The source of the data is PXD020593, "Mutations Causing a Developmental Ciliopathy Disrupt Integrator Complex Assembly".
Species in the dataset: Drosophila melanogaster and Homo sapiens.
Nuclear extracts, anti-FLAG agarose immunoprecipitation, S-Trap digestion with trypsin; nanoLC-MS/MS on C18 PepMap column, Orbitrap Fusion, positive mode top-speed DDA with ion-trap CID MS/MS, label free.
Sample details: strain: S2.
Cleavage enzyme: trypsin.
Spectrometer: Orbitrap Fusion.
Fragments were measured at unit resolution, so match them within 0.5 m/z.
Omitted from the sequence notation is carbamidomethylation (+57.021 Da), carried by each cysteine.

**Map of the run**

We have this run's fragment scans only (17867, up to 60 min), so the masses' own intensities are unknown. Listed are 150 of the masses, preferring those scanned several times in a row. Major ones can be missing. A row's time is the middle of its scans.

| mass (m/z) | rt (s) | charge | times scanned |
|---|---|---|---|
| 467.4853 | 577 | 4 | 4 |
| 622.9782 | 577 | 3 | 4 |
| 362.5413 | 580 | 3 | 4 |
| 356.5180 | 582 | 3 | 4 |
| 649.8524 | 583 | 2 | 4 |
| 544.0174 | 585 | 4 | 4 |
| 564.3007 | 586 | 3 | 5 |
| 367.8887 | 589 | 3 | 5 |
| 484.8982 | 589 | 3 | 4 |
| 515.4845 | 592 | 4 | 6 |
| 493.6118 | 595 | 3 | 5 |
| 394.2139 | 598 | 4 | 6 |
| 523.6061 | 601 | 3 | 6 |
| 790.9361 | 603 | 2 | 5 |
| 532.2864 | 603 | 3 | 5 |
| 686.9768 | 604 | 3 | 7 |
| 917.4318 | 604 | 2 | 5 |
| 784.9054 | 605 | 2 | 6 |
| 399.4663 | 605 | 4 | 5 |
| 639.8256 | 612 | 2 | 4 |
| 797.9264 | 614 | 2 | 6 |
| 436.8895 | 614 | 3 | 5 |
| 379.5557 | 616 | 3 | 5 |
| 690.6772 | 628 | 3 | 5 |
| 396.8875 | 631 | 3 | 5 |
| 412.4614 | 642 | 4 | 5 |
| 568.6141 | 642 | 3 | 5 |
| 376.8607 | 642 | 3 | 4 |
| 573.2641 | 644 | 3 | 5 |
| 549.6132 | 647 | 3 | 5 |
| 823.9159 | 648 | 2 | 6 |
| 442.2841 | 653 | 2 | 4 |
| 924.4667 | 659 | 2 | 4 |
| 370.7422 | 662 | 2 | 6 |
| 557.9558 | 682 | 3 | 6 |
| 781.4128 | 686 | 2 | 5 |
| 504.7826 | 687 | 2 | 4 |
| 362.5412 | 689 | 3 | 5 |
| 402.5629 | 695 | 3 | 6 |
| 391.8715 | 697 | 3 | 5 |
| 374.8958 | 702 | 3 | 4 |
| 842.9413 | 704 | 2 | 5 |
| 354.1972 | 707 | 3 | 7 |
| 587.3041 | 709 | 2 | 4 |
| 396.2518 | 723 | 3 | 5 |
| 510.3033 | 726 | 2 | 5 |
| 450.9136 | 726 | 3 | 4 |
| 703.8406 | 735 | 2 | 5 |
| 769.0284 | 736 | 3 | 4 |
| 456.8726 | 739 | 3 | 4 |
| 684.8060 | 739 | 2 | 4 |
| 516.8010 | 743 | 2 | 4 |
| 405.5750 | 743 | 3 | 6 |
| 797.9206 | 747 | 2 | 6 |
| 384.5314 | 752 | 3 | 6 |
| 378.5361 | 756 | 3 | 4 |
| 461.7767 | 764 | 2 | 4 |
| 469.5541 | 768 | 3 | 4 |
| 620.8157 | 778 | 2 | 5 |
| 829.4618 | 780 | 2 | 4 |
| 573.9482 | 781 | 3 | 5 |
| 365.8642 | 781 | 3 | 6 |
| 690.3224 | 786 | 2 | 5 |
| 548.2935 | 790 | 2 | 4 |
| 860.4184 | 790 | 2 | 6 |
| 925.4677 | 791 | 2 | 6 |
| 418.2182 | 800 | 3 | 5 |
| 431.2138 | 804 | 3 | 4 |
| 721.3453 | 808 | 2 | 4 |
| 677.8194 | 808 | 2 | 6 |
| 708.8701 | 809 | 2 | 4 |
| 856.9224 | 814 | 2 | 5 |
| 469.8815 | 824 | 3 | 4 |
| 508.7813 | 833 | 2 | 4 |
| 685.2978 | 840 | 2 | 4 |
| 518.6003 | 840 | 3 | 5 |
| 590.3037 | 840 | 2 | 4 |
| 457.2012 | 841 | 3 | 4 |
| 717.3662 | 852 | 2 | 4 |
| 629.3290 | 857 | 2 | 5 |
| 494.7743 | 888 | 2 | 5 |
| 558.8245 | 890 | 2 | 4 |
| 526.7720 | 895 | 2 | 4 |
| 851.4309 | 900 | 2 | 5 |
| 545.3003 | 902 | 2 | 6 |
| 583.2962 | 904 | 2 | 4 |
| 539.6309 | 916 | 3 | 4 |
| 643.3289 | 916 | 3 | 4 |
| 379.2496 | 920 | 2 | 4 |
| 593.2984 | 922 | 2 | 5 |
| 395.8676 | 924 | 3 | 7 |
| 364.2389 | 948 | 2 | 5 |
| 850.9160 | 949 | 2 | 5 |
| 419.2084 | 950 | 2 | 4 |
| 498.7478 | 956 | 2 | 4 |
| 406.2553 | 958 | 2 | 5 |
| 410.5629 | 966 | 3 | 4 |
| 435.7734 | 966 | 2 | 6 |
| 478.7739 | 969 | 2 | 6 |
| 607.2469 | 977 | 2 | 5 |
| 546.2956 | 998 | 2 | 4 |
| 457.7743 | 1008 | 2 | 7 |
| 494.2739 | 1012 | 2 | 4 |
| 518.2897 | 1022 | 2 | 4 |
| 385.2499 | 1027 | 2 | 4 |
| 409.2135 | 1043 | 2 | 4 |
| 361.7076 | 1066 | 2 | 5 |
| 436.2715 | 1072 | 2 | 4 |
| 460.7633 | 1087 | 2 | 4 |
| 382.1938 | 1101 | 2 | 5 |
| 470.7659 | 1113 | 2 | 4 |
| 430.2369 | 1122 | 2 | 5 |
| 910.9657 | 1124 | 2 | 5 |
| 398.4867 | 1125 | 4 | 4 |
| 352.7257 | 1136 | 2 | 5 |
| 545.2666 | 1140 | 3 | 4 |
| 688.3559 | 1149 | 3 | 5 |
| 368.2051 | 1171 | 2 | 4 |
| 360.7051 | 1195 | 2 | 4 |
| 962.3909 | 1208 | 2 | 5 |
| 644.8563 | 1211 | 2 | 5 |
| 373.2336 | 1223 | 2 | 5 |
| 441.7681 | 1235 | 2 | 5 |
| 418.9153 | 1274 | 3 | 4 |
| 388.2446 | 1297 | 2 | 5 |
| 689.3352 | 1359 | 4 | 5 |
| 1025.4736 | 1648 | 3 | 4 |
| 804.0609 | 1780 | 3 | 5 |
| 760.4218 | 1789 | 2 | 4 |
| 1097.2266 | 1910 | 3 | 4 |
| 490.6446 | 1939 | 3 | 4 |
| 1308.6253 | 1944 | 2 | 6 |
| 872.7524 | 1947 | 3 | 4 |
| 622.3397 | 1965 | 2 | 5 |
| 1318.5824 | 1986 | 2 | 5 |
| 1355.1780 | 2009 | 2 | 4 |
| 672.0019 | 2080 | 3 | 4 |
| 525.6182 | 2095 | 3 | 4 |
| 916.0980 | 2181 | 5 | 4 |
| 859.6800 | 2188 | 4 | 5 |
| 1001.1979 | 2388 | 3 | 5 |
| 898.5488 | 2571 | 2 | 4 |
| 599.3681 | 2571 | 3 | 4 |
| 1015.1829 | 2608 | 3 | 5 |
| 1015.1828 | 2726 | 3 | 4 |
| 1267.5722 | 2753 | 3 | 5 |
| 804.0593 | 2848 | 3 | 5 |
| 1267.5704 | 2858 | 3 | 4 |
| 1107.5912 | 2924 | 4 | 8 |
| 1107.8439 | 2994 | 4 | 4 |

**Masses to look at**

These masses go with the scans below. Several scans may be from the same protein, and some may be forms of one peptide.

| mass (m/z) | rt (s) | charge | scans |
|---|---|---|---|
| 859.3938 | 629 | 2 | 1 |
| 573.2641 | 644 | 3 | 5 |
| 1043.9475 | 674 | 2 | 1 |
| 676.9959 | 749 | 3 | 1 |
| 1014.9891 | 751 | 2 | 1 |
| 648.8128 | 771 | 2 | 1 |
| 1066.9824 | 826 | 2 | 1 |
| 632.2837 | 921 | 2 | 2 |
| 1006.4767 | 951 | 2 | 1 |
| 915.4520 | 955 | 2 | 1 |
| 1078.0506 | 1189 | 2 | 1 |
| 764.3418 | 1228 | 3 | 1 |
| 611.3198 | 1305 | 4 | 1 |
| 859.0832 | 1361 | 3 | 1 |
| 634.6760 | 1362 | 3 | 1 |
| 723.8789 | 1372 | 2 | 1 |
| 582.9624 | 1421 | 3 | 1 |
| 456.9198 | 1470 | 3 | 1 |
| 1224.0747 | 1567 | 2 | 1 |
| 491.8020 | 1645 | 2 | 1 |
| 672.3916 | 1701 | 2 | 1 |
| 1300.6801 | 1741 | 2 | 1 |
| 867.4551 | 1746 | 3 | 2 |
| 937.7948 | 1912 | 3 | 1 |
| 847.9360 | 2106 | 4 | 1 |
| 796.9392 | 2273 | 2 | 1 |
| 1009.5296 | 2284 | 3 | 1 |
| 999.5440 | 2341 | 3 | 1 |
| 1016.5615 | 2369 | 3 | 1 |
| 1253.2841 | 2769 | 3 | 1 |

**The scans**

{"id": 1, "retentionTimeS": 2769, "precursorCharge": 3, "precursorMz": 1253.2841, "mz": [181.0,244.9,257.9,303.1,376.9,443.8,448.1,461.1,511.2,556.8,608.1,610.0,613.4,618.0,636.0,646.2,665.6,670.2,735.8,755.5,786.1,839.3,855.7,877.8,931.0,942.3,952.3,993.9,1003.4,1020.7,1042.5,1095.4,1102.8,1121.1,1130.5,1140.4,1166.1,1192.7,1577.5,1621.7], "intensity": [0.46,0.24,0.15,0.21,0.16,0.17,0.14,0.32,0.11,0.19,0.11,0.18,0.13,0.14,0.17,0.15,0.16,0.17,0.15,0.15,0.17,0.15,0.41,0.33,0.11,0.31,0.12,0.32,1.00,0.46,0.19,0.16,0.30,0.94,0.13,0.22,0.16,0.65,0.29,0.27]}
What it could be: unidentified

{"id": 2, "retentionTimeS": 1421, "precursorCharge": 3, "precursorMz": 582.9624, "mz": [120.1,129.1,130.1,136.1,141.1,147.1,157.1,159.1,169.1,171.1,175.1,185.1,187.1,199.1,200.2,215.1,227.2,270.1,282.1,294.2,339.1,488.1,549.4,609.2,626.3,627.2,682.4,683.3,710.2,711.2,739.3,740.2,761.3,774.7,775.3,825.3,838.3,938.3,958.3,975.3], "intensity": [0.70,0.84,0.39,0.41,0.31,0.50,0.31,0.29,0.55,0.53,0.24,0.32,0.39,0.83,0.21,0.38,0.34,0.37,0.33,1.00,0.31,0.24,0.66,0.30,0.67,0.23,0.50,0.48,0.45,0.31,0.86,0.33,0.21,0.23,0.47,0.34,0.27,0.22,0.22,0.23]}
What it could be:
#1 TAPPELQGGWFTSDLK, probability 85%
Source protein: Protein dispatched (disp, Q9VNJ5)
Marked peaks: 120.1 imm. F | 129.1 y1-H2O | 147.1 y1 | 159.1 imm. W | 270.1 b3 | 609.2 b6 | 626.3 y11^2 | 710.2 y6 | 739.3 y13^2

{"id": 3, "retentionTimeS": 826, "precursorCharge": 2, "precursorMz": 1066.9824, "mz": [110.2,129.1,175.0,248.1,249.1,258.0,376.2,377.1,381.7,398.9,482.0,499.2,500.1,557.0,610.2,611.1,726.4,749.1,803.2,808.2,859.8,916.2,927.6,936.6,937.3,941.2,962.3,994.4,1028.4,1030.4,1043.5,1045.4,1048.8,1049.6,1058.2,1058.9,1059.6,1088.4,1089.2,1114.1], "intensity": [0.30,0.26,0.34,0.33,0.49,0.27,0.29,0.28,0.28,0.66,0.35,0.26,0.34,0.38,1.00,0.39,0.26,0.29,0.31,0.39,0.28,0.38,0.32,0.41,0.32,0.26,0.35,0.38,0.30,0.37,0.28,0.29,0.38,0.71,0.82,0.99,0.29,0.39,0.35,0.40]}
What it could be:
#1 CTHTFINEQNYDAHVQR, probability 90%
Source protein: Zinc finger protein ZIPIC (ZIPIC, Q9VAB8)
Marked peaks: 110.2 imm. H | 175.0 y1 | 398.9 b3 | 482.0 b4-H2O | 500.1 b4 | 610.2 y5 | 611.1 y5+i | 936.6 y15^2 | 1058.2 parent-H2O^2

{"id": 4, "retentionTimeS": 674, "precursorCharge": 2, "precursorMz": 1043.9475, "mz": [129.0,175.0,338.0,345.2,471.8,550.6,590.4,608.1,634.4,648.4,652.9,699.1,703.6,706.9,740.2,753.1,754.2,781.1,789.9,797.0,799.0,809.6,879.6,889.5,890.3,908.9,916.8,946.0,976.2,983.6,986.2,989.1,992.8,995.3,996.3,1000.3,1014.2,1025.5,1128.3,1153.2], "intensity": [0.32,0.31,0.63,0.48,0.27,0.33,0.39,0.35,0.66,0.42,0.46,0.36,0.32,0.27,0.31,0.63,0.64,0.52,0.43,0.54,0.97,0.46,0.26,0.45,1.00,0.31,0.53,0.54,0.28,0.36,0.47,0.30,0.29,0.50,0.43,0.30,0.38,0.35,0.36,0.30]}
What it could be:
#1 AGGSAYSSHASATADYHDYR, probability 90%
Source protein: FI03239p (Dmel\CG1677, Q9W3R9)
Marked peaks: 129.0 b2 | 175.0 y1 | 338.0 y2 | 590.4 y4 | 753.1 y5 | 889.5 b10 | 976.2 b11

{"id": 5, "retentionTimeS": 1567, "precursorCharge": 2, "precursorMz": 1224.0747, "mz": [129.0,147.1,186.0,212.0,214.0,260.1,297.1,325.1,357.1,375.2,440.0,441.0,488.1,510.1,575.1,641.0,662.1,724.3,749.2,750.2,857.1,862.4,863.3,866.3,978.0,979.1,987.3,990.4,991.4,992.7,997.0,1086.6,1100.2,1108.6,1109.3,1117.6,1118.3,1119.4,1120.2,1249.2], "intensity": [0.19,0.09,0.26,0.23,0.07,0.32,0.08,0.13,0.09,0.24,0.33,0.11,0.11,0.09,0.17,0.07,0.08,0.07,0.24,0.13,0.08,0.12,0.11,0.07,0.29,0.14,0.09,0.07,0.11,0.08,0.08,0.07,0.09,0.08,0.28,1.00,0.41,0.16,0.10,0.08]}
What it could be:
#1 NVPNLDSNTDEEEQLSSSIDLK, probability 99%
Source protein: Importin subunit alpha (Kap-alpha3, Q9V455)
Marked peaks: 129.0 y1-H2O | 147.1 y1 | 186.0 a2 | 214.0 b2 | 260.1 y2 | 357.1 y3-H2O | 375.2 y3 | 488.1 y4 | 510.1 a5 | 575.1 y5 | 662.1 y6 | 749.2 y7 | 750.2 y7+i | 862.4 y8 | 990.4 y9 | 1108.6 y20-H2O^2 | 1117.6 y20^2

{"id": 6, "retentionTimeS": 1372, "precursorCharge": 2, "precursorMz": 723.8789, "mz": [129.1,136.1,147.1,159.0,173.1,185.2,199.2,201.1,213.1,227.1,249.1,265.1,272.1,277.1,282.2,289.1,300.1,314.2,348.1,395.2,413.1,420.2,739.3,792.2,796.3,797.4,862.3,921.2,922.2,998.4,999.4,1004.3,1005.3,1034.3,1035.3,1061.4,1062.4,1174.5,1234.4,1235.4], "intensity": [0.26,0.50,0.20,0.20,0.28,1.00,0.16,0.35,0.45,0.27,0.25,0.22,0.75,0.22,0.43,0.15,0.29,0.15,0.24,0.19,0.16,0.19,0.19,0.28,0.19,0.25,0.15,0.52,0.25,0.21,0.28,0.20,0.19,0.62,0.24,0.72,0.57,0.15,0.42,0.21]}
What it could be:
#1 VISILEEQDMAAK, probability 99%
Source protein: Probable dimethyladenosine transferase (CG11837, Q9VAQ5)
Marked peaks: 147.1 y1 | 185.2 a2 | 213.1 b2 | 272.1 a3 | 282.2 b3-H2O | 289.1 y3 | 300.1 b3 | 395.2 b4-H2O | 413.1 b4 | 420.2 y4 | 792.2 y7 | 921.2 y8 | 922.2 y8+i | 1034.3 y9 | 1035.3 y9+i | 1234.4 y11 | 1235.4 y11+i

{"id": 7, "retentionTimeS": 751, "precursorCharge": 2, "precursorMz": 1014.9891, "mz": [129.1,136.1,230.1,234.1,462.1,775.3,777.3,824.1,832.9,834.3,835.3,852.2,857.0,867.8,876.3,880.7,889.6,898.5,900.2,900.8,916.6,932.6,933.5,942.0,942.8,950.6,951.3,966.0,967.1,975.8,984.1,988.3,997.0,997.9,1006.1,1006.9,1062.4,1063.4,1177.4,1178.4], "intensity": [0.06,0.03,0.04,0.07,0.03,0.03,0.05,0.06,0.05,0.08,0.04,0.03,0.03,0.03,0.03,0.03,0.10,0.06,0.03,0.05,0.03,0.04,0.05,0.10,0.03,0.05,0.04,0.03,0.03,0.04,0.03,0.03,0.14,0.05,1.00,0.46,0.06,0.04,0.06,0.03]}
What it could be:
#1 QTSYKEDDLDRETTISK, probability 99%
Source protein: Zinc finger protein ZIPIC (ZIPIC, Q9VAB8)
Marked peaks: 129.1 y1-H2O | 136.1 imm. Y | 230.1 b2 | 234.1 y2 | 462.1 b4-H2O | 775.3 y13^2 | 852.2 b7 | 857.0 y14^2 | 889.6 b15-H2O^2 | 942.0 b16^2 or y16-H2O^2 | 967.1 b8 | 1006.1 parent-H2O^2

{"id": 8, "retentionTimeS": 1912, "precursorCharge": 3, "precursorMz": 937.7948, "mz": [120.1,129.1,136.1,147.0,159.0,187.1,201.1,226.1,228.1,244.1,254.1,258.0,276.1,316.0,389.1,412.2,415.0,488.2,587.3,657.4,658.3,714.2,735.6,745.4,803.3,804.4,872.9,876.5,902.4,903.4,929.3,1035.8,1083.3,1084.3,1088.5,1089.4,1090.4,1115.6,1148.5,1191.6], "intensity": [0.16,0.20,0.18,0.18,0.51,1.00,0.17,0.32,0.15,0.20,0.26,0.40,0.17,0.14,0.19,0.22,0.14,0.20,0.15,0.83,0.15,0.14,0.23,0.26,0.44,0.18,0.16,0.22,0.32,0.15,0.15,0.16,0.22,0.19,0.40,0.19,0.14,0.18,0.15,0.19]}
What it could be:
#1 DAAGDSESTLLHETAPQWVTDVVIEK, probability 99%
Source protein: WD repeat-containing protein 48 homolog (Uaf1, Q1LZ08)
Marked peaks: 147.0 y1 | 159.0 imm. W | 187.1 b2 | 258.0 b3 | 276.1 y2 | 389.1 y3 | 488.2 y4 | 587.3 y5 | 657.4 y11^2 | 714.2 b14^2 | 803.3 y7 | 804.4 y7+i | 876.5 y15^2 | 902.4 y8 | 903.4 y8+i | 929.3 b10-H2O | 1083.3 y19^2 | 1088.5 y9 | 1089.4 y9+i | 1148.5 y20^2 | 1191.6 y21^2

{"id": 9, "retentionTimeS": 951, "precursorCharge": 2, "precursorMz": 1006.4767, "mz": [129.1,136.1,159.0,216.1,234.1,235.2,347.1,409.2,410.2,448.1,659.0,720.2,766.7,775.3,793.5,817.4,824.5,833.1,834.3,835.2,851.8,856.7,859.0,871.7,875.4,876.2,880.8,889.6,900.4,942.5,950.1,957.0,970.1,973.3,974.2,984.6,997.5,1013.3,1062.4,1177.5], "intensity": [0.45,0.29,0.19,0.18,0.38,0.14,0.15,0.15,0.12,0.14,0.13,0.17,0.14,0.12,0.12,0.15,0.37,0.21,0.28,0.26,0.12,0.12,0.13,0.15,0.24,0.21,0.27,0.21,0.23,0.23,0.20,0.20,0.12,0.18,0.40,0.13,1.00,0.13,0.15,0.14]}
Against scan 7, this peptide measures about 17.02 Da lighter. Recurring here: that scan's y2 and y13^2. Moved by the same mass: scan 7's b7 to 835.2.
What it could be:
#1 [Gln->pyro-Glu]-QTSYKEDDLDRETTISK, probability 99%
Source protein: Zinc finger protein ZIPIC (ZIPIC, Q9VAB8)
Marked peaks: 129.1 y1-H2O | 136.1 imm. Y | 234.1 y2 | 347.1 y3 | 448.1 y4 | 720.2 b6 | 775.3 y13^2 | 817.4 y7-NH3 | 824.5 b14-H2O^2 | 834.3 y7 | 835.2 b7 | 900.4 y15^2 | 997.5 parent-H2O^2 | 1062.4 y9 | 1177.5 y10

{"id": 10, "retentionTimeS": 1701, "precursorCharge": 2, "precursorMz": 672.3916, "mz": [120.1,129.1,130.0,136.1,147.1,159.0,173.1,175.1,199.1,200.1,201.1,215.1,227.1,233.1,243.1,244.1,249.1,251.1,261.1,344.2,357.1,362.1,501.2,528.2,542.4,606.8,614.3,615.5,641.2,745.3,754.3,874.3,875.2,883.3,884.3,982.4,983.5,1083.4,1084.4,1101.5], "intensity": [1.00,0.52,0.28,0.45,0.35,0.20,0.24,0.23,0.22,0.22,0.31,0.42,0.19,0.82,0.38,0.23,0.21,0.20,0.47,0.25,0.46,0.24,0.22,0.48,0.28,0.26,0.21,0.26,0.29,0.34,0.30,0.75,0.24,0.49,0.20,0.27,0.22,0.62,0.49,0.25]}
What it could be:
#1 IFTVEILHMIK, probability 99%
Source protein: Signal recognition particle subunit SRP68 (Srp68, Q9VSS2)
Marked peaks: 120.1 imm. F | 147.1 y1 | 233.1 a2 | 261.1 b2 | 344.2 b3-H2O | 362.1 b3 | 528.2 y4 | 542.4 y9^2 | 606.8 y10-H2O^2 | 641.2 y5 | 754.3 y6 | 883.3 y7 | 884.3 y7+i | 982.4 y8 | 1083.4 y9

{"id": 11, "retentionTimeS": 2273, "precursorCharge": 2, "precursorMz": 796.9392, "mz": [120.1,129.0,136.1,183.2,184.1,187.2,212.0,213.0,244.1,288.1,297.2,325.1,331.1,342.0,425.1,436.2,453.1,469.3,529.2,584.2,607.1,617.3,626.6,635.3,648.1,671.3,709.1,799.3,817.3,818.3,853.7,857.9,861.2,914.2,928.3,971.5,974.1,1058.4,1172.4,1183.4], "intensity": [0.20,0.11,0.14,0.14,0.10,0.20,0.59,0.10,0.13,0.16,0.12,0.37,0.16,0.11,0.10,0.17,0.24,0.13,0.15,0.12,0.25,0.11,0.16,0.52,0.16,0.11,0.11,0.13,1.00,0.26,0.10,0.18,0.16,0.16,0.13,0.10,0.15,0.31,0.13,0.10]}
What it could be:
#1 [Gln->pyro-Glu]-QVIPNLQPLFESPK, probability 99%
Source protein: Integrator complex subunit 3 (IntS3, Q7PLS8)
Marked peaks: 120.1 imm. F | 129.0 y1-H2O | 183.2 a2 | 244.1 y2 | 331.1 y3 | 607.1 y5 | 635.3 y11^2 | 648.1 b6 | 799.3 y7-H2O | 817.3 y7 | 818.3 y7+i | 928.3 y8-NH3 | 1058.4 y9 | 1172.4 y10

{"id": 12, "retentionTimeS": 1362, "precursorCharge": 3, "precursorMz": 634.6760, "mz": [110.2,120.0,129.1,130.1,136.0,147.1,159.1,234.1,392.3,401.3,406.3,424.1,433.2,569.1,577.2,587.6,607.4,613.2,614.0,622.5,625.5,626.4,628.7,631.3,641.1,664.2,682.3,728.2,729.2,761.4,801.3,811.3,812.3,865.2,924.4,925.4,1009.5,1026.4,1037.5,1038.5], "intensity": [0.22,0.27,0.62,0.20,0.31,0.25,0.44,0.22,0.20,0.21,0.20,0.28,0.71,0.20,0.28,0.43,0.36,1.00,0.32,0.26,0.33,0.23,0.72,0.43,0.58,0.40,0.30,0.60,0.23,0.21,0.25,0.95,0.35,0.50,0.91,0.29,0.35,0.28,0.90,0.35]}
What it could be:
#1 LRGEILELIHSPYM[Oxidation]SK, probability 99%
Source protein: Zinc finger protein ZIPIC (ZIPIC, Q9VAB8)
Marked peaks: 136.0 imm. Y | 147.1 y1 | 234.1 y2 | 392.3 b10^3 | 406.3 b7^2 | 433.2 y7^2 | 569.1 b5 | 587.6 b10^2 | 622.5 b11-H2O^2 or b11-NH3^2 | 628.7 parent-H2O^3 | 631.3 b11^2 | 641.1 y5 | 682.3 b6 | 728.2 y6 | 729.2 y6+i | 761.4 b13^2 | 811.3 b7 | 812.3 b7+i | 865.2 y7 | 924.4 b8 | 925.4 b8+i | 1037.5 b9 | 1038.5 b9+i

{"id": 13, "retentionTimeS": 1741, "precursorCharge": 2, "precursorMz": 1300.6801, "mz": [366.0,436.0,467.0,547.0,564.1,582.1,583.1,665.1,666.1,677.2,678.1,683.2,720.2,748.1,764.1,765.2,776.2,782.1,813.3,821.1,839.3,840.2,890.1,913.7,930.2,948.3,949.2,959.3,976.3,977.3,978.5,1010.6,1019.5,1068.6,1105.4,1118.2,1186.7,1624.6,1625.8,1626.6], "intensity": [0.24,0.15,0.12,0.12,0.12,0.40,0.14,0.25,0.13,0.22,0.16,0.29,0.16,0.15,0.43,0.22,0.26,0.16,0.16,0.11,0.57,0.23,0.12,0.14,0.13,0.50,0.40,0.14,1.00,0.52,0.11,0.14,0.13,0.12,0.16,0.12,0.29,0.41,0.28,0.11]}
What it could be:
#1 DIHTDTVGHPPVLISELVLQCTR, probability 99%
Source protein: Zinc finger protein ZIPIC (ZIPIC, Q9VAB8)
Marked peaks: 366.0 b3 | 436.0 y3 | 467.0 b4 | 547.0 y4-NH3 | 564.1 y4 or b5-H2O | 582.1 b5 | 583.1 b5+i | 665.1 b6-H2O | 666.1 b6-H2O+i | 677.2 y5 | 683.2 b6 | 764.1 y13^2 or b7-H2O | 776.2 y6 | 782.1 b7 | 813.3 y14^2 | 821.1 b8-H2O | 839.3 b8 | 840.2 b8+i | 948.3 a9 | 959.3 b9-NH3 or y17^2 | 976.3 b9 | 977.3 b9+i | 1105.4 y9 | 1118.2 y20^2 | 1186.7 y21^2 | 1624.6 y14 | 1625.8 y14+i

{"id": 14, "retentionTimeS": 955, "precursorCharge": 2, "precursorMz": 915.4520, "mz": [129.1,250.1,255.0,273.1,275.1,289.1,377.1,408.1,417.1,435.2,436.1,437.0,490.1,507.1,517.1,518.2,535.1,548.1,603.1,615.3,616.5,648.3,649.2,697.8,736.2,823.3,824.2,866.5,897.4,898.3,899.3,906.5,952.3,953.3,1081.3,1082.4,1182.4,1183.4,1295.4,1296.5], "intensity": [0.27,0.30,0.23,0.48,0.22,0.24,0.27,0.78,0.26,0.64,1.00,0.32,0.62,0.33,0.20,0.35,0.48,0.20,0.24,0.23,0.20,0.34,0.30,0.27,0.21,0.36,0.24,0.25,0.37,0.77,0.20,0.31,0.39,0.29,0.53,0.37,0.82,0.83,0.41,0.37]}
What it could be:
#1 GTNYVLTEESSTICKK, probability 99%
Source protein: Zinc finger protein ZIPIC (ZIPIC, Q9VAB8)
Marked peaks: 129.1 y1-H2O or y2-H2O^2 | 255.0 b3-H2O | 273.1 b3 | 275.1 y2 | 408.1 a4 | 417.1 y3-H2O | 435.2 y3 | 436.1 b4 | 437.0 b4+i | 507.1 a5 | 517.1 b5-H2O | 518.2 b5-NH3 | 535.1 b5 | 548.1 y4 | 648.3 b6 or y11^2 | 697.8 y12^2 | 736.2 y6 | 823.3 y7 | 824.2 y7+i | 906.5 parent-H2O^2 | 952.3 y8 | 953.3 y8+i | 1081.3 y9 | 1082.4 y9+i | 1182.4 y10 | 1295.4 y11 | 1296.5 y11+i

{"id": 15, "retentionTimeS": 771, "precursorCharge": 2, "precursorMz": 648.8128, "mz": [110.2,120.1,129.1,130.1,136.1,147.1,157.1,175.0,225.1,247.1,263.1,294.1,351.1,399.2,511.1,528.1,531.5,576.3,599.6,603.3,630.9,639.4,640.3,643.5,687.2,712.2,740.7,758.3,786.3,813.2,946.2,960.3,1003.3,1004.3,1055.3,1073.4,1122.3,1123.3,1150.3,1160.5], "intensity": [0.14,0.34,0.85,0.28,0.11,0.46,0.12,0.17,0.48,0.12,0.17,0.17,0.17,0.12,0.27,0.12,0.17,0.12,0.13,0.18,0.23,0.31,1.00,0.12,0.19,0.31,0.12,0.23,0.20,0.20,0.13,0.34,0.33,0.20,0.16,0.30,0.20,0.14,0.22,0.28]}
What it could be:
#1 RLECQVCGFK, probability 99%
Source protein: Zinc finger protein ZIPIC (ZIPIC, Q9VAB8)
Marked peaks: 120.1 imm. F | 129.1 a1 | 147.1 y1 | 294.1 y2 | 351.1 y3 | 399.2 b3 | 511.1 y4 | 639.4 parent-H2O^2 | 687.2 b5 | 786.3 b6 | 946.2 b7 | 1003.3 b8 | 1004.3 b8+i | 1150.3 b9

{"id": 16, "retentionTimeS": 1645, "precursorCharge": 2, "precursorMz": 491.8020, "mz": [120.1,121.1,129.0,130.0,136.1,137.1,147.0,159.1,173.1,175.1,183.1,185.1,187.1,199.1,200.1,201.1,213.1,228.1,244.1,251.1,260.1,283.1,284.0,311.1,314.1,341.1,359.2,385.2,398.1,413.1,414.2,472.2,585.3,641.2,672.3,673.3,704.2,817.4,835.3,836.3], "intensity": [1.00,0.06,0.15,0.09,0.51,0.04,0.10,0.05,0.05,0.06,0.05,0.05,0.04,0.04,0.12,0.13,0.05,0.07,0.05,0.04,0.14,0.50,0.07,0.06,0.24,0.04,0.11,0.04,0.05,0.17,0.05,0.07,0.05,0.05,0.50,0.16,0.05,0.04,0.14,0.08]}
What it could be:
#1 FYSLLVLK, probability 99%
Source protein: DNA repair protein Rad21 (vtd, Q9UB09)
Marked peaks: 129.0 y1-H2O | 136.1 imm. Y | 147.0 y1 | 260.1 y2 | 283.1 a2 | 311.1 b2 | 341.1 y3-H2O | 359.2 y3 | 398.1 b3 | 472.2 y4 | 585.3 y5 | 672.3 y6 | 673.3 y6+i | 817.4 y7-H2O | 835.3 y7

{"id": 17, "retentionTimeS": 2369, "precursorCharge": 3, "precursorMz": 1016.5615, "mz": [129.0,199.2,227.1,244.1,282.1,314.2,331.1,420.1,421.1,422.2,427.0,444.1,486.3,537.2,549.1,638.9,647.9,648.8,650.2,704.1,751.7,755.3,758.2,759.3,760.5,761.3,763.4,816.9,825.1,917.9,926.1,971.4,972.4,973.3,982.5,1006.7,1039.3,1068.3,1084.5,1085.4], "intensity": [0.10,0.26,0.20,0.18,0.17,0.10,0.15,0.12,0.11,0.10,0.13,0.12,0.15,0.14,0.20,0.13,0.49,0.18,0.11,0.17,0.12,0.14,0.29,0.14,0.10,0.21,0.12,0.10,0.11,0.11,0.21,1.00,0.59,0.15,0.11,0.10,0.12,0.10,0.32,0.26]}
What it could be:
#1 LLSSDKNPPINDLIQSDILPILVECLK, probability 90%
Source protein: Importin subunit alpha (Kap-alpha3, Q9V455)
Marked peaks: 129.0 y1-H2O | 227.1 b2 | 420.1 y3 | 486.3 y8^2 | 549.1 y4 | 647.9 b12^2 | 751.7 b14-H2O^2 | 755.3 y13-H2O^2 | 758.2 b7 | 759.3 b7+i | 761.3 y6 | 825.1 b15^2 | 926.1 b17^2 or y16-H2O^2 | 971.4 y8 | 972.4 y8+i | 982.5 b18^2 | 1084.5 y9 | 1085.4 y9+i

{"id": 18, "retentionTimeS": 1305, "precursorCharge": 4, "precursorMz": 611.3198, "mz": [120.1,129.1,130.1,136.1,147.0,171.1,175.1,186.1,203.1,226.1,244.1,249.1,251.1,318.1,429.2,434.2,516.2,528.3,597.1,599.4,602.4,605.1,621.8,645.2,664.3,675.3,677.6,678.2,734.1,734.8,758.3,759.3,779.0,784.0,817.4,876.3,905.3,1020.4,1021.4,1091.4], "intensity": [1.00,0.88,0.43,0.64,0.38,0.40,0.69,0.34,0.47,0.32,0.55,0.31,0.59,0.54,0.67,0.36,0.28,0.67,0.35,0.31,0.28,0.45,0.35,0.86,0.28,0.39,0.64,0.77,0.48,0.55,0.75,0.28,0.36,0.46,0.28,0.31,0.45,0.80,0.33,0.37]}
What it could be:
#1 IHVNYEFAHDQLVNSFVGKPK, probability 99%
Source protein: Glucosidase II subunit alpha (GCS2alpha, Q7KMM4)
Marked peaks: 120.1 imm. F | 129.1 y1-H2O | 136.1 imm. Y | 147.0 y1 | 226.1 y2-H2O | 244.1 y2 | 251.1 b2 | 429.2 y4 | 528.3 y5 | 675.3 y6 | 678.2 b11^2 | 734.8 y13^2 or b12^2 | 784.0 b13^2 | 876.3 y8

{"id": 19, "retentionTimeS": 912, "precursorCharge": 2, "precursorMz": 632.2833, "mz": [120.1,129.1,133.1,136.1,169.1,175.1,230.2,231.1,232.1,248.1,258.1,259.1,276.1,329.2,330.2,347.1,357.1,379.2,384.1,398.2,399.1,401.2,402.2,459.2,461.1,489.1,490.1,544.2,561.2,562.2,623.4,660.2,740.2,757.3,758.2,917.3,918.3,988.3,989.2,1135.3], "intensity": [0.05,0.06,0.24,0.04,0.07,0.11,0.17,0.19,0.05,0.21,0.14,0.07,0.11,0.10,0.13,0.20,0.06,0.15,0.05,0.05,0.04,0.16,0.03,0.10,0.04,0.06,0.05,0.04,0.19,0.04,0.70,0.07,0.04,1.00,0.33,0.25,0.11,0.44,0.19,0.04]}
What it could be:
#1 QFACPVCPER, probability 99%
Source protein: Zinc finger protein ZIPIC (ZIPIC, Q9VAB8)
Marked peaks: 120.1 imm. F | 175.1 y1 | 248.1 a2 | 258.1 b2-H2O | 276.1 b2 | 329.2 b3-H2O | 330.2 b3-NH3 | 347.1 b3 | 379.2 y6^2 | 384.1 y3-NH3 | 401.2 y3 | 402.2 y3+i | 459.2 y7^2 | 489.1 b4-H2O | 544.2 y4-NH3 | 561.2 y4 | 562.2 y4+i | 623.4 parent-H2O^2 | 660.2 y5 | 757.3 y6 | 758.2 y6+i | 917.3 y7 | 918.3 y7+i | 988.3 y8 | 989.2 y8+i | 1135.3 y9

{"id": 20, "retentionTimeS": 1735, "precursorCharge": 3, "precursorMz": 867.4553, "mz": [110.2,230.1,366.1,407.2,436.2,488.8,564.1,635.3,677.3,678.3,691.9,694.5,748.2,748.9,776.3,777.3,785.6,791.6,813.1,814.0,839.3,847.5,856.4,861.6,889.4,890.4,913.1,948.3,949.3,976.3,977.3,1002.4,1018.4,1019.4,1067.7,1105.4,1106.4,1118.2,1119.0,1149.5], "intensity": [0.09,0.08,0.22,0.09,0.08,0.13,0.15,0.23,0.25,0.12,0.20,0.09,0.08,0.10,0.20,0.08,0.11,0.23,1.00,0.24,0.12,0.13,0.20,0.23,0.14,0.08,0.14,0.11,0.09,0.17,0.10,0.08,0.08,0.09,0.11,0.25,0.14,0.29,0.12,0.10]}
Same neutral mass as scan 13, at another charge and at about the same time. The peaks in common include that scan's b8, b9, y3, y5, y6, y9, y14^2 and y20^2.
What it could be:
#1 DIHTDTVGHPPVLISELVLQCTR, probability 99%
Source protein: Zinc finger protein ZIPIC (ZIPIC, Q9VAB8)
Marked peaks: 366.1 b3 | 436.2 y3 | 488.8 b9^2 | 564.1 y4 | 635.3 b12^2 | 677.3 y5 | 678.3 y5+i | 691.9 b13^2 | 748.9 b14^2 | 776.3 y6 | 777.3 y6+i | 791.6 y21^3 or b15^2 | 813.1 y14^2 | 839.3 b8 | 847.5 b16-H2O^2 | 856.4 b16^2 | 861.6 parent-H2O^3 | 889.4 y7 | 890.4 y7+i | 913.1 b17^2 | 948.3 a9 | 976.3 b9 | 977.3 b9+i | 1018.4 y8 | 1019.4 b19^2 | 1067.7 y19^2 | 1105.4 y9 | 1106.4 y9+i | 1118.2 y20^2

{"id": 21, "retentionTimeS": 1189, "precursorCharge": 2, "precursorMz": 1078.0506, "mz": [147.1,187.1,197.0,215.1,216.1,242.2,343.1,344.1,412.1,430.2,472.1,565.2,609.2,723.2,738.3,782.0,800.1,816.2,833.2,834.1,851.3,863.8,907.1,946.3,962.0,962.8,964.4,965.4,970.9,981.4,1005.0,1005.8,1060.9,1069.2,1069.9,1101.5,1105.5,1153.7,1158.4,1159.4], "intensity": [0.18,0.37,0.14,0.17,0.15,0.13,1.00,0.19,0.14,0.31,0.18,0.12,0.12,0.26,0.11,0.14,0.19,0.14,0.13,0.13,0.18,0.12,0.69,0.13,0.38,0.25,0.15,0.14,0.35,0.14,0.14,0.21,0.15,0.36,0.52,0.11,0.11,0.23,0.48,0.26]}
What it could be:
#1 TLQSYSGFIGHLQNHEPVK, probability 99%
Source protein: Zinc finger protein ZIPIC (ZIPIC, Q9VAB8)
Marked peaks: 147.1 y1 | 187.1 a2 | 197.0 b2-H2O | 215.1 b2 | 343.1 y3 or b3 | 412.1 b4-H2O | 430.2 b4 | 472.1 y4 | 565.2 a5 | 609.2 y5 | 723.2 y6 | 738.3 y13^2 | 782.0 y14^2 | 851.3 y7 | 863.8 y15^2 | 907.1 y16^2 or b16^2 | 962.0 y17-H2O^2 | 964.4 y8 | 970.9 y17^2 | 1005.0 b18^2 | 1069.2 parent-H2O^2 | 1069.9 parent-NH3^2 | 1101.5 y9 | 1158.4 y10 | 1159.4 y10+i

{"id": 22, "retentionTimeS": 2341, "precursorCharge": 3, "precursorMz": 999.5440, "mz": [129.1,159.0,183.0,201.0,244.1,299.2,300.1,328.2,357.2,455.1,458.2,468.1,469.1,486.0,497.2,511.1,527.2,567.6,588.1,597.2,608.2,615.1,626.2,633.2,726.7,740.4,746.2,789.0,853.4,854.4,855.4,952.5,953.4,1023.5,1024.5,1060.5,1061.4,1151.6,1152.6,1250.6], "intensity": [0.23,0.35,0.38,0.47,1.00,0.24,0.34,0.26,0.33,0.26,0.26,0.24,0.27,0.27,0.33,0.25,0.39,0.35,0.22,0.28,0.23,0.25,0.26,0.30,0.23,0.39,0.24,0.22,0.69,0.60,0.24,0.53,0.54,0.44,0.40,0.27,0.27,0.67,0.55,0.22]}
What it could be:
#1 EAVWFLSNITAGNQSQVQAVINVGLLPK, probability 99%
Source protein: Importin subunit alpha (Kap-alpha3, Q9V455)
Marked peaks: 159.0 imm. W | 183.0 b2-H2O | 201.0 b2 | 244.1 y2 | 300.1 b3 | 357.2 y3 | 458.2 a4 | 468.1 b4-H2O | 469.1 b4-NH3 | 527.2 y5 | 608.2 y6-H2O | 626.2 y6 or y12^2 | 633.2 b5 | 740.4 y7 | 746.2 b6 | 853.4 y8 | 952.5 y9 | 1023.5 y10 | 1060.5 b9 | 1151.6 y11 | 1152.6 y11+i | 1250.6 y12

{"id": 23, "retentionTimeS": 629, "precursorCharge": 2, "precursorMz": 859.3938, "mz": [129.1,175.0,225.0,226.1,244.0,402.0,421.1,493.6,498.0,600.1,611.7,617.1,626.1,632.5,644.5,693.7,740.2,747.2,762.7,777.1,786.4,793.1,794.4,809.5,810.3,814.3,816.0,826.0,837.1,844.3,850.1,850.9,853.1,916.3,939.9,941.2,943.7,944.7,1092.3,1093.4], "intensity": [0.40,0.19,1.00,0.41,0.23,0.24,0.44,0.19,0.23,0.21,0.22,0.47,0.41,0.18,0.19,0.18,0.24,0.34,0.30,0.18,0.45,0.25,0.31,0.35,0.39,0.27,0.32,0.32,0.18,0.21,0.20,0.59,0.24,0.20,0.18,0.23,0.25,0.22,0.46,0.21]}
What it could be:
#1 SHTGDKPFACPVCNK, probability 99%
Source protein: Zinc finger protein ZIPIC (ZIPIC, Q9VAB8)
Marked peaks: 129.1 y1-H2O | 225.0 b2 | 244.0 y2-NH3 | 421.1 y3 | 498.0 b5 | 600.1 y5-NH3 | 617.1 y5 | 626.1 b6 | 747.2 y13^2 | 777.1 y6 | 786.4 b14^2 | 816.0 y14^2 | 850.1 parent-H2O^2 | 853.1 b8-NH3 | 941.2 b9 | 1092.3 y9 | 1093.4 y9+i

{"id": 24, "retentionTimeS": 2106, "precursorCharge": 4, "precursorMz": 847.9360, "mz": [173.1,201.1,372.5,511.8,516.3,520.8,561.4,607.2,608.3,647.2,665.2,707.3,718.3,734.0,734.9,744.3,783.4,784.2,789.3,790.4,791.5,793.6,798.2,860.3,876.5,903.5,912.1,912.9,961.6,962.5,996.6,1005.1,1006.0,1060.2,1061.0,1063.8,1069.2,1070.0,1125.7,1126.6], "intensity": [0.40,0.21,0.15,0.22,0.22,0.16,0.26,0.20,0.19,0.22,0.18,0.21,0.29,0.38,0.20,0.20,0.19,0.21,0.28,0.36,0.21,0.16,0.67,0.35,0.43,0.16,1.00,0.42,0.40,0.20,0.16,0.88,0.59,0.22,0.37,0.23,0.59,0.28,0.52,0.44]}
What it could be:
#1 TVGPNVNEQTVLQSVATALHMLNAGVHGQSSTK, probability 90%
Source protein: Methyl-CpG binding domain protein-like, isoform C (MBD-like, A0A0B4KGZ0)
Marked peaks: 173.1 a2 | 201.1 b2 | 520.8 b10^2 | 607.2 y6 | 665.2 b7-NH3 or y13^2 | 734.0 y14^2 | 744.3 y7 | 783.4 a8 | 790.4 y15^2 | 860.3 y25^3 | 876.5 y17^2 | 912.1 y18^2 | 961.6 y19^2 | 1005.1 y20^2 | 1060.2 y21-H2O^2 | 1063.8 y31^3 | 1069.2 y21^2 | 1125.7 y22^2

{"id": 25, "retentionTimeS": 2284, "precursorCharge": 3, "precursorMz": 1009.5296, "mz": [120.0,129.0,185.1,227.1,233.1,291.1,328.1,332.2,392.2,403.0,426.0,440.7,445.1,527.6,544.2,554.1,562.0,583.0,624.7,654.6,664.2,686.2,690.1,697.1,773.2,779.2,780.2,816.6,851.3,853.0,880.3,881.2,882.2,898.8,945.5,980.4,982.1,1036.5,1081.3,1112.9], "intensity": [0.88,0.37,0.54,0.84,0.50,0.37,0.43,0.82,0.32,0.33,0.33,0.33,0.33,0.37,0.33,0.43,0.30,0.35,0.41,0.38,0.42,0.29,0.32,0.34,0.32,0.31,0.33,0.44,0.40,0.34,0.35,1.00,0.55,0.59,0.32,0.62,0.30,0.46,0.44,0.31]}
What it could be:
#1 AIFLWDVNTLTALTASNNTVTTSSLTGSK, probability 90%
Source protein: WD repeat-containing protein 48 homolog (Uaf1, Q1LZ08)
Marked peaks: 120.0 imm. F | 129.0 y1-H2O | 185.1 b2 | 291.1 y3 | 332.2 b3 | 392.2 y4 | 445.1 b4 | 780.2 y8 | 881.2 y9 | 882.2 y9+i | 980.4 y10 | 1081.3 y11

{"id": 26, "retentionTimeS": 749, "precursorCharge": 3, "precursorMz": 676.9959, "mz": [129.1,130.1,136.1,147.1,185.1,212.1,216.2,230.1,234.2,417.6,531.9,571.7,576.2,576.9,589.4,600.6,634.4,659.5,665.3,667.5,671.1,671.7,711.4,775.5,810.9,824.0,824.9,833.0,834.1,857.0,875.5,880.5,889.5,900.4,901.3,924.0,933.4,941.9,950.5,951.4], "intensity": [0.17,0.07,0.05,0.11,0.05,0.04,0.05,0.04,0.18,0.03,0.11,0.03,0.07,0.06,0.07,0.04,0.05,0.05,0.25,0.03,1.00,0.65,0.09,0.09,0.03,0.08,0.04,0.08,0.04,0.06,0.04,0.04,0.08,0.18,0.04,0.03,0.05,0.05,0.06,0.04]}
Same neutral mass as scan 7, at another charge and at about the same time. Shared peaks include that scan's b2, y2, y13^2 and y14^2.
What it could be:
#1 QTSYKEDDLDRETTISK, probability 99%
Source protein: Zinc finger protein ZIPIC (ZIPIC, Q9VAB8)
Marked peaks: 129.1 y1-H2O | 136.1 imm. Y | 147.1 y1 | 212.1 b2-H2O | 216.2 y2-H2O | 230.1 b2 | 234.2 y2 | 531.9 y9^2 or b9-H2O^2 | 671.1 parent-H2O^3 | 711.4 y12^2 | 775.5 y13^2 | 833.0 b14-H2O^2 | 857.0 y14^2 | 900.4 y15^2

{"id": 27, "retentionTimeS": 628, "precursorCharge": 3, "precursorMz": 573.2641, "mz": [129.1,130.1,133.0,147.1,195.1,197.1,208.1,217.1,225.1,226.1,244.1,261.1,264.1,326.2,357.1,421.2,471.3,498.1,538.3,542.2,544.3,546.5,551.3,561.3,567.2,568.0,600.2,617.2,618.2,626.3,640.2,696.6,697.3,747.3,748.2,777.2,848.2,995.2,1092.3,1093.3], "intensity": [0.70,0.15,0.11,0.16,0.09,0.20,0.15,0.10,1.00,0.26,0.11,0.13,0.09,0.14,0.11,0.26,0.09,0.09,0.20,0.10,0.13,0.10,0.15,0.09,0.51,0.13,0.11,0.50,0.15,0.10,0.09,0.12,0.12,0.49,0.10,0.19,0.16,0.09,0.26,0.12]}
Same neutral mass as scan 23, at another charge and at about the same time. Shared peaks include that scan's b2, b6, y3, y5 and y13^2.
What it could be:
#1 SHTGDKPFACPVCNK, probability 99%
Source protein: Zinc finger protein ZIPIC (ZIPIC, Q9VAB8)
Marked peaks: 129.1 y1-H2O | 147.1 y1 | 197.1 a2 | 225.1 b2 | 244.1 y2-NH3 | 261.1 y2 | 326.2 b3 | 421.2 y3 | 471.3 b9^2 | 498.1 b5 or y8^2 | 542.2 b10-H2O^2 | 544.3 y14^3 | 551.3 b10^2 | 567.2 parent-H2O^3 | 600.2 y5-NH3 or b11^2 | 617.2 y5 | 618.2 y5+i | 626.3 b6 | 640.2 b12-H2O^2 | 697.3 y12^2 | 747.3 y13^2 | 777.2 y6 or b14-H2O^2

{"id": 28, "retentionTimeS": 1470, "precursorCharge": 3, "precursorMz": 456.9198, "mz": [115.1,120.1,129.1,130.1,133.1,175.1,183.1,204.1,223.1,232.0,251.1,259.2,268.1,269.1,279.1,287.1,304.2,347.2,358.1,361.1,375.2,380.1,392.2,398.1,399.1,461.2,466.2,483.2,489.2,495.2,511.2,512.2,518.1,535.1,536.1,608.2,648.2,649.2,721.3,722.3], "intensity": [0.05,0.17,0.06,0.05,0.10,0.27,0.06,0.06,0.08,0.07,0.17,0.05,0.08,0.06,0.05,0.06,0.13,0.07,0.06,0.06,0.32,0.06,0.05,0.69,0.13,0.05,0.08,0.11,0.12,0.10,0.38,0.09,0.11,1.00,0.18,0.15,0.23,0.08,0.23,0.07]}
What it could be:
#1 FIHIPLICAER, probability 99%
Source protein: Signal recognition particle subunit SRP68 (Srp68, Q9VSS2)
Marked peaks: 120.1 imm. F | 175.1 y1 | 268.1 y4^2 | 358.1 y3-NH3 | 361.1 b6^2 | 375.2 y3 | 380.1 b3-H2O | 398.1 b3 | 399.1 b3+i | 483.2 a4 | 489.2 b8-H2O^2 or b8-NH3^2 | 511.2 b4 | 512.2 b4+i | 518.1 y4-NH3 | 535.1 y4 | 536.1 y4+i | 608.2 b5 | 648.2 y5 | 649.2 y5+i | 721.3 b6 | 722.3 b6+i

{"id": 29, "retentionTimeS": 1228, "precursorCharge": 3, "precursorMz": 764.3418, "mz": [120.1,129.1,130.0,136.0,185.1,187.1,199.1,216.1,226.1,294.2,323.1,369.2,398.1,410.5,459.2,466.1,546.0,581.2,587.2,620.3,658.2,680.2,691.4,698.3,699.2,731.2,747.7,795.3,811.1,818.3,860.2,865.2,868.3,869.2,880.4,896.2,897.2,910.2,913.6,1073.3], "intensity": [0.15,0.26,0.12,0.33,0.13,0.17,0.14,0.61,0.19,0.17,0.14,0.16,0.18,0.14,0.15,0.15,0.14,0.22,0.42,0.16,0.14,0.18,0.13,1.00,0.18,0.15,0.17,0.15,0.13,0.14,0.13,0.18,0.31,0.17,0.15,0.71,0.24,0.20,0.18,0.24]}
What it could be:
#1 YGRPQYMPPQYDDVDAYGR, probability 90%
Source protein: FI03239p (Dmel\CG1677, Q9W3R9)
Marked peaks: 136.0 imm. Y | 398.1 y7^2 | 466.1 y4 | 546.0 b9^2 | 581.2 y5 | 680.2 y6 | 691.4 b11^2 | 698.3 y12^2 | 795.3 y7 | 868.3 a7 | 896.2 b7 | 897.2 b7+i | 910.2 y8 | 913.6 b15^2 | 1073.3 y9

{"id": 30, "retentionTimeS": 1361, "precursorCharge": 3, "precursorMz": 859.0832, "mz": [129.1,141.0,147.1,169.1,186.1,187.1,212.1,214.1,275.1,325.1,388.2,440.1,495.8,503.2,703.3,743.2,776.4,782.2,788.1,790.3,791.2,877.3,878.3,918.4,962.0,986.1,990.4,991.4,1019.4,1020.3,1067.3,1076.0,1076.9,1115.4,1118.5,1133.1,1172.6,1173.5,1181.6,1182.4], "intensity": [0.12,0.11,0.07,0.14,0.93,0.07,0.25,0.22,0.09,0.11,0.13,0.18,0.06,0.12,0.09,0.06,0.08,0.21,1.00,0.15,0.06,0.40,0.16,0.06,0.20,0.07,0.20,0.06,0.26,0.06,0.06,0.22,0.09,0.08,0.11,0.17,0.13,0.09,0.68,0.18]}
Compared with scan 5, the neutral mass is about 128.09 Da heavier. The peaks in common include scan 5's b2 and y1. Shifted by that mass: scan 5's y2 to 388.2 (y3 here), y3 to 503.2 (y4 here), y5 to 703.3 (y6 here), y6 to 790.3 (y7 here), y7 to 877.3 (y8 here).
What it could be:
#1 NVPNLDSNTDEEEQLSSSIDLKK, probability 99%
Source protein: Importin subunit alpha (Kap-alpha3, Q9V455)
Marked peaks: 147.1 y1 | 186.1 a2 | 214.1 b2 | 275.1 y2 | 388.2 y3 | 495.8 y9^2 | 503.2 y4 | 703.3 y6 | 788.1 y21^3 | 790.3 y7 | 791.2 y7+i | 877.3 y8 | 878.3 y8+i | 918.4 y16^2 | 962.0 y17^2 | 990.4 y9 | 991.4 y9+i | 1019.4 y18^2 | 1076.0 y19^2 | 1118.5 y10 | 1133.1 y20^2 | 1172.6 y21-H2O^2 | 1181.6 y21^2

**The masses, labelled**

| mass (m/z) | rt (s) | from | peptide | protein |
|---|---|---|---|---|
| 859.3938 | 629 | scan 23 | SHTGDKPFACPVCNK | ZIPIC |
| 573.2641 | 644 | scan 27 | SHTGDKPFACPVCNK | ZIPIC |
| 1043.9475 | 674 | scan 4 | AGGSAYSSHASATADYHDYR | FI03239p (Q9W3R9) |
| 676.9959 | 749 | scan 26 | QTSYKEDDLDRETTISK | ZIPIC |
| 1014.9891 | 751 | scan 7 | QTSYKEDDLDRETTISK | ZIPIC |
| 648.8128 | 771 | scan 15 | RLECQVCGFK | ZIPIC |
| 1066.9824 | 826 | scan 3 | CTHTFINEQNYDAHVQR | ZIPIC |
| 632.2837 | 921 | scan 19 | QFACPVCPER | ZIPIC |
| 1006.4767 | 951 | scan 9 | [Gln->pyro-Glu]-QTSYKEDDLDRETTISK | ZIPIC |
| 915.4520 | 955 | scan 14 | GTNYVLTEESSTICKK | ZIPIC |
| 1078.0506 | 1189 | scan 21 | TLQSYSGFIGHLQNHEPVK | ZIPIC |
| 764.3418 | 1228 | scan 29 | YGRPQYMPPQYDDVDAYGR | FI03239p (Q9W3R9) |
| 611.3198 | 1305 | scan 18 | IHVNYEFAHDQLVNSFVGKPK | GCS2alpha |
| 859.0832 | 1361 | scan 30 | NVPNLDSNTDEEEQLSSSIDLKK | Kap-alpha3 |
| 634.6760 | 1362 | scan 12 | LRGEILELIHSPYM[Oxidation]SK | ZIPIC |
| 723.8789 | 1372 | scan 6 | VISILEEQDMAAK | CG11837 |
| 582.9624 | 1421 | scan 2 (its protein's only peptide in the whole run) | TAPPELQGGWFTSDLK | disp (rests on one peptide) |
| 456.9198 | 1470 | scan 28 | FIHIPLICAER | Srp68 |
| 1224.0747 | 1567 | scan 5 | NVPNLDSNTDEEEQLSSSIDLK | Kap-alpha3 |
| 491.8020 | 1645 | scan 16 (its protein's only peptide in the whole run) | FYSLLVLK | vtd (rests on one peptide) |
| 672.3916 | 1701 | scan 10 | IFTVEILHMIK | Srp68 |
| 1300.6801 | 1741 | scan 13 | DIHTDTVGHPPVLISELVLQCTR | ZIPIC |
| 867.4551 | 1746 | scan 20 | DIHTDTVGHPPVLISELVLQCTR | ZIPIC |
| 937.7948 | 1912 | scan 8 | DAAGDSESTLLHETAPQWVTDVVIEK | Uaf1 |
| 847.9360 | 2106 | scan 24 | TVGPNVNEQTVLQSVATALHMLNAGVHGQSSTK | MBD-like |
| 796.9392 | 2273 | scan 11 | [Gln->pyro-Glu]-QVIPNLQPLFESPK | IntS3 |
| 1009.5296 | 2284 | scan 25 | AIFLWDVNTLTALTASNNTVTTSSLTGSK | Uaf1 |
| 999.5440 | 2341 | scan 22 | EAVWFLSNITAGNQSQVQAVINVGLLPK | Kap-alpha3 |
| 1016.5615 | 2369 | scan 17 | LLSSDKNPPINDLIQSDILPILVECLK | Kap-alpha3 |
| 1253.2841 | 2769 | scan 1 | not assigned | - |

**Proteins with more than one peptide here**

- Scans 3, 7, 9, 12, 13, 14, 15, 19, 20, 21, 23, 26 and 27: 9 peptides of Zinc finger protein ZIPIC (ZIPIC, Q9VAB8). These scans cover residues 15-53, 71-86, 90-106, 292-320, 368-377, 390-404 and 435-451 of its 457 residues.
- Scans 4 and 29: 2 peptides of FI03239p (Dmel\CG1677, Q9W3R9). These scans cover residues 481-500 and 646-664 of its 1000 residues.
- Scans 5, 17, 22 and 30: 4 peptides of Importin subunit alpha (Kap-alpha3, Q9V455). These scans cover residues 47-69, 93-119 and 340-367 of its 514 residues.
- Scans 8 and 25: 2 peptides of WD repeat-containing protein 48 homolog (Uaf1, Q1LZ08). These scans cover residues 138-166 and 515-540 of its 668 residues.
- Scans 10 and 28: 2 peptides of Signal recognition particle subunit SRP68 (Srp68, Q9VSS2). These scans cover residues 28-38 and 98-108 of its 604 residues.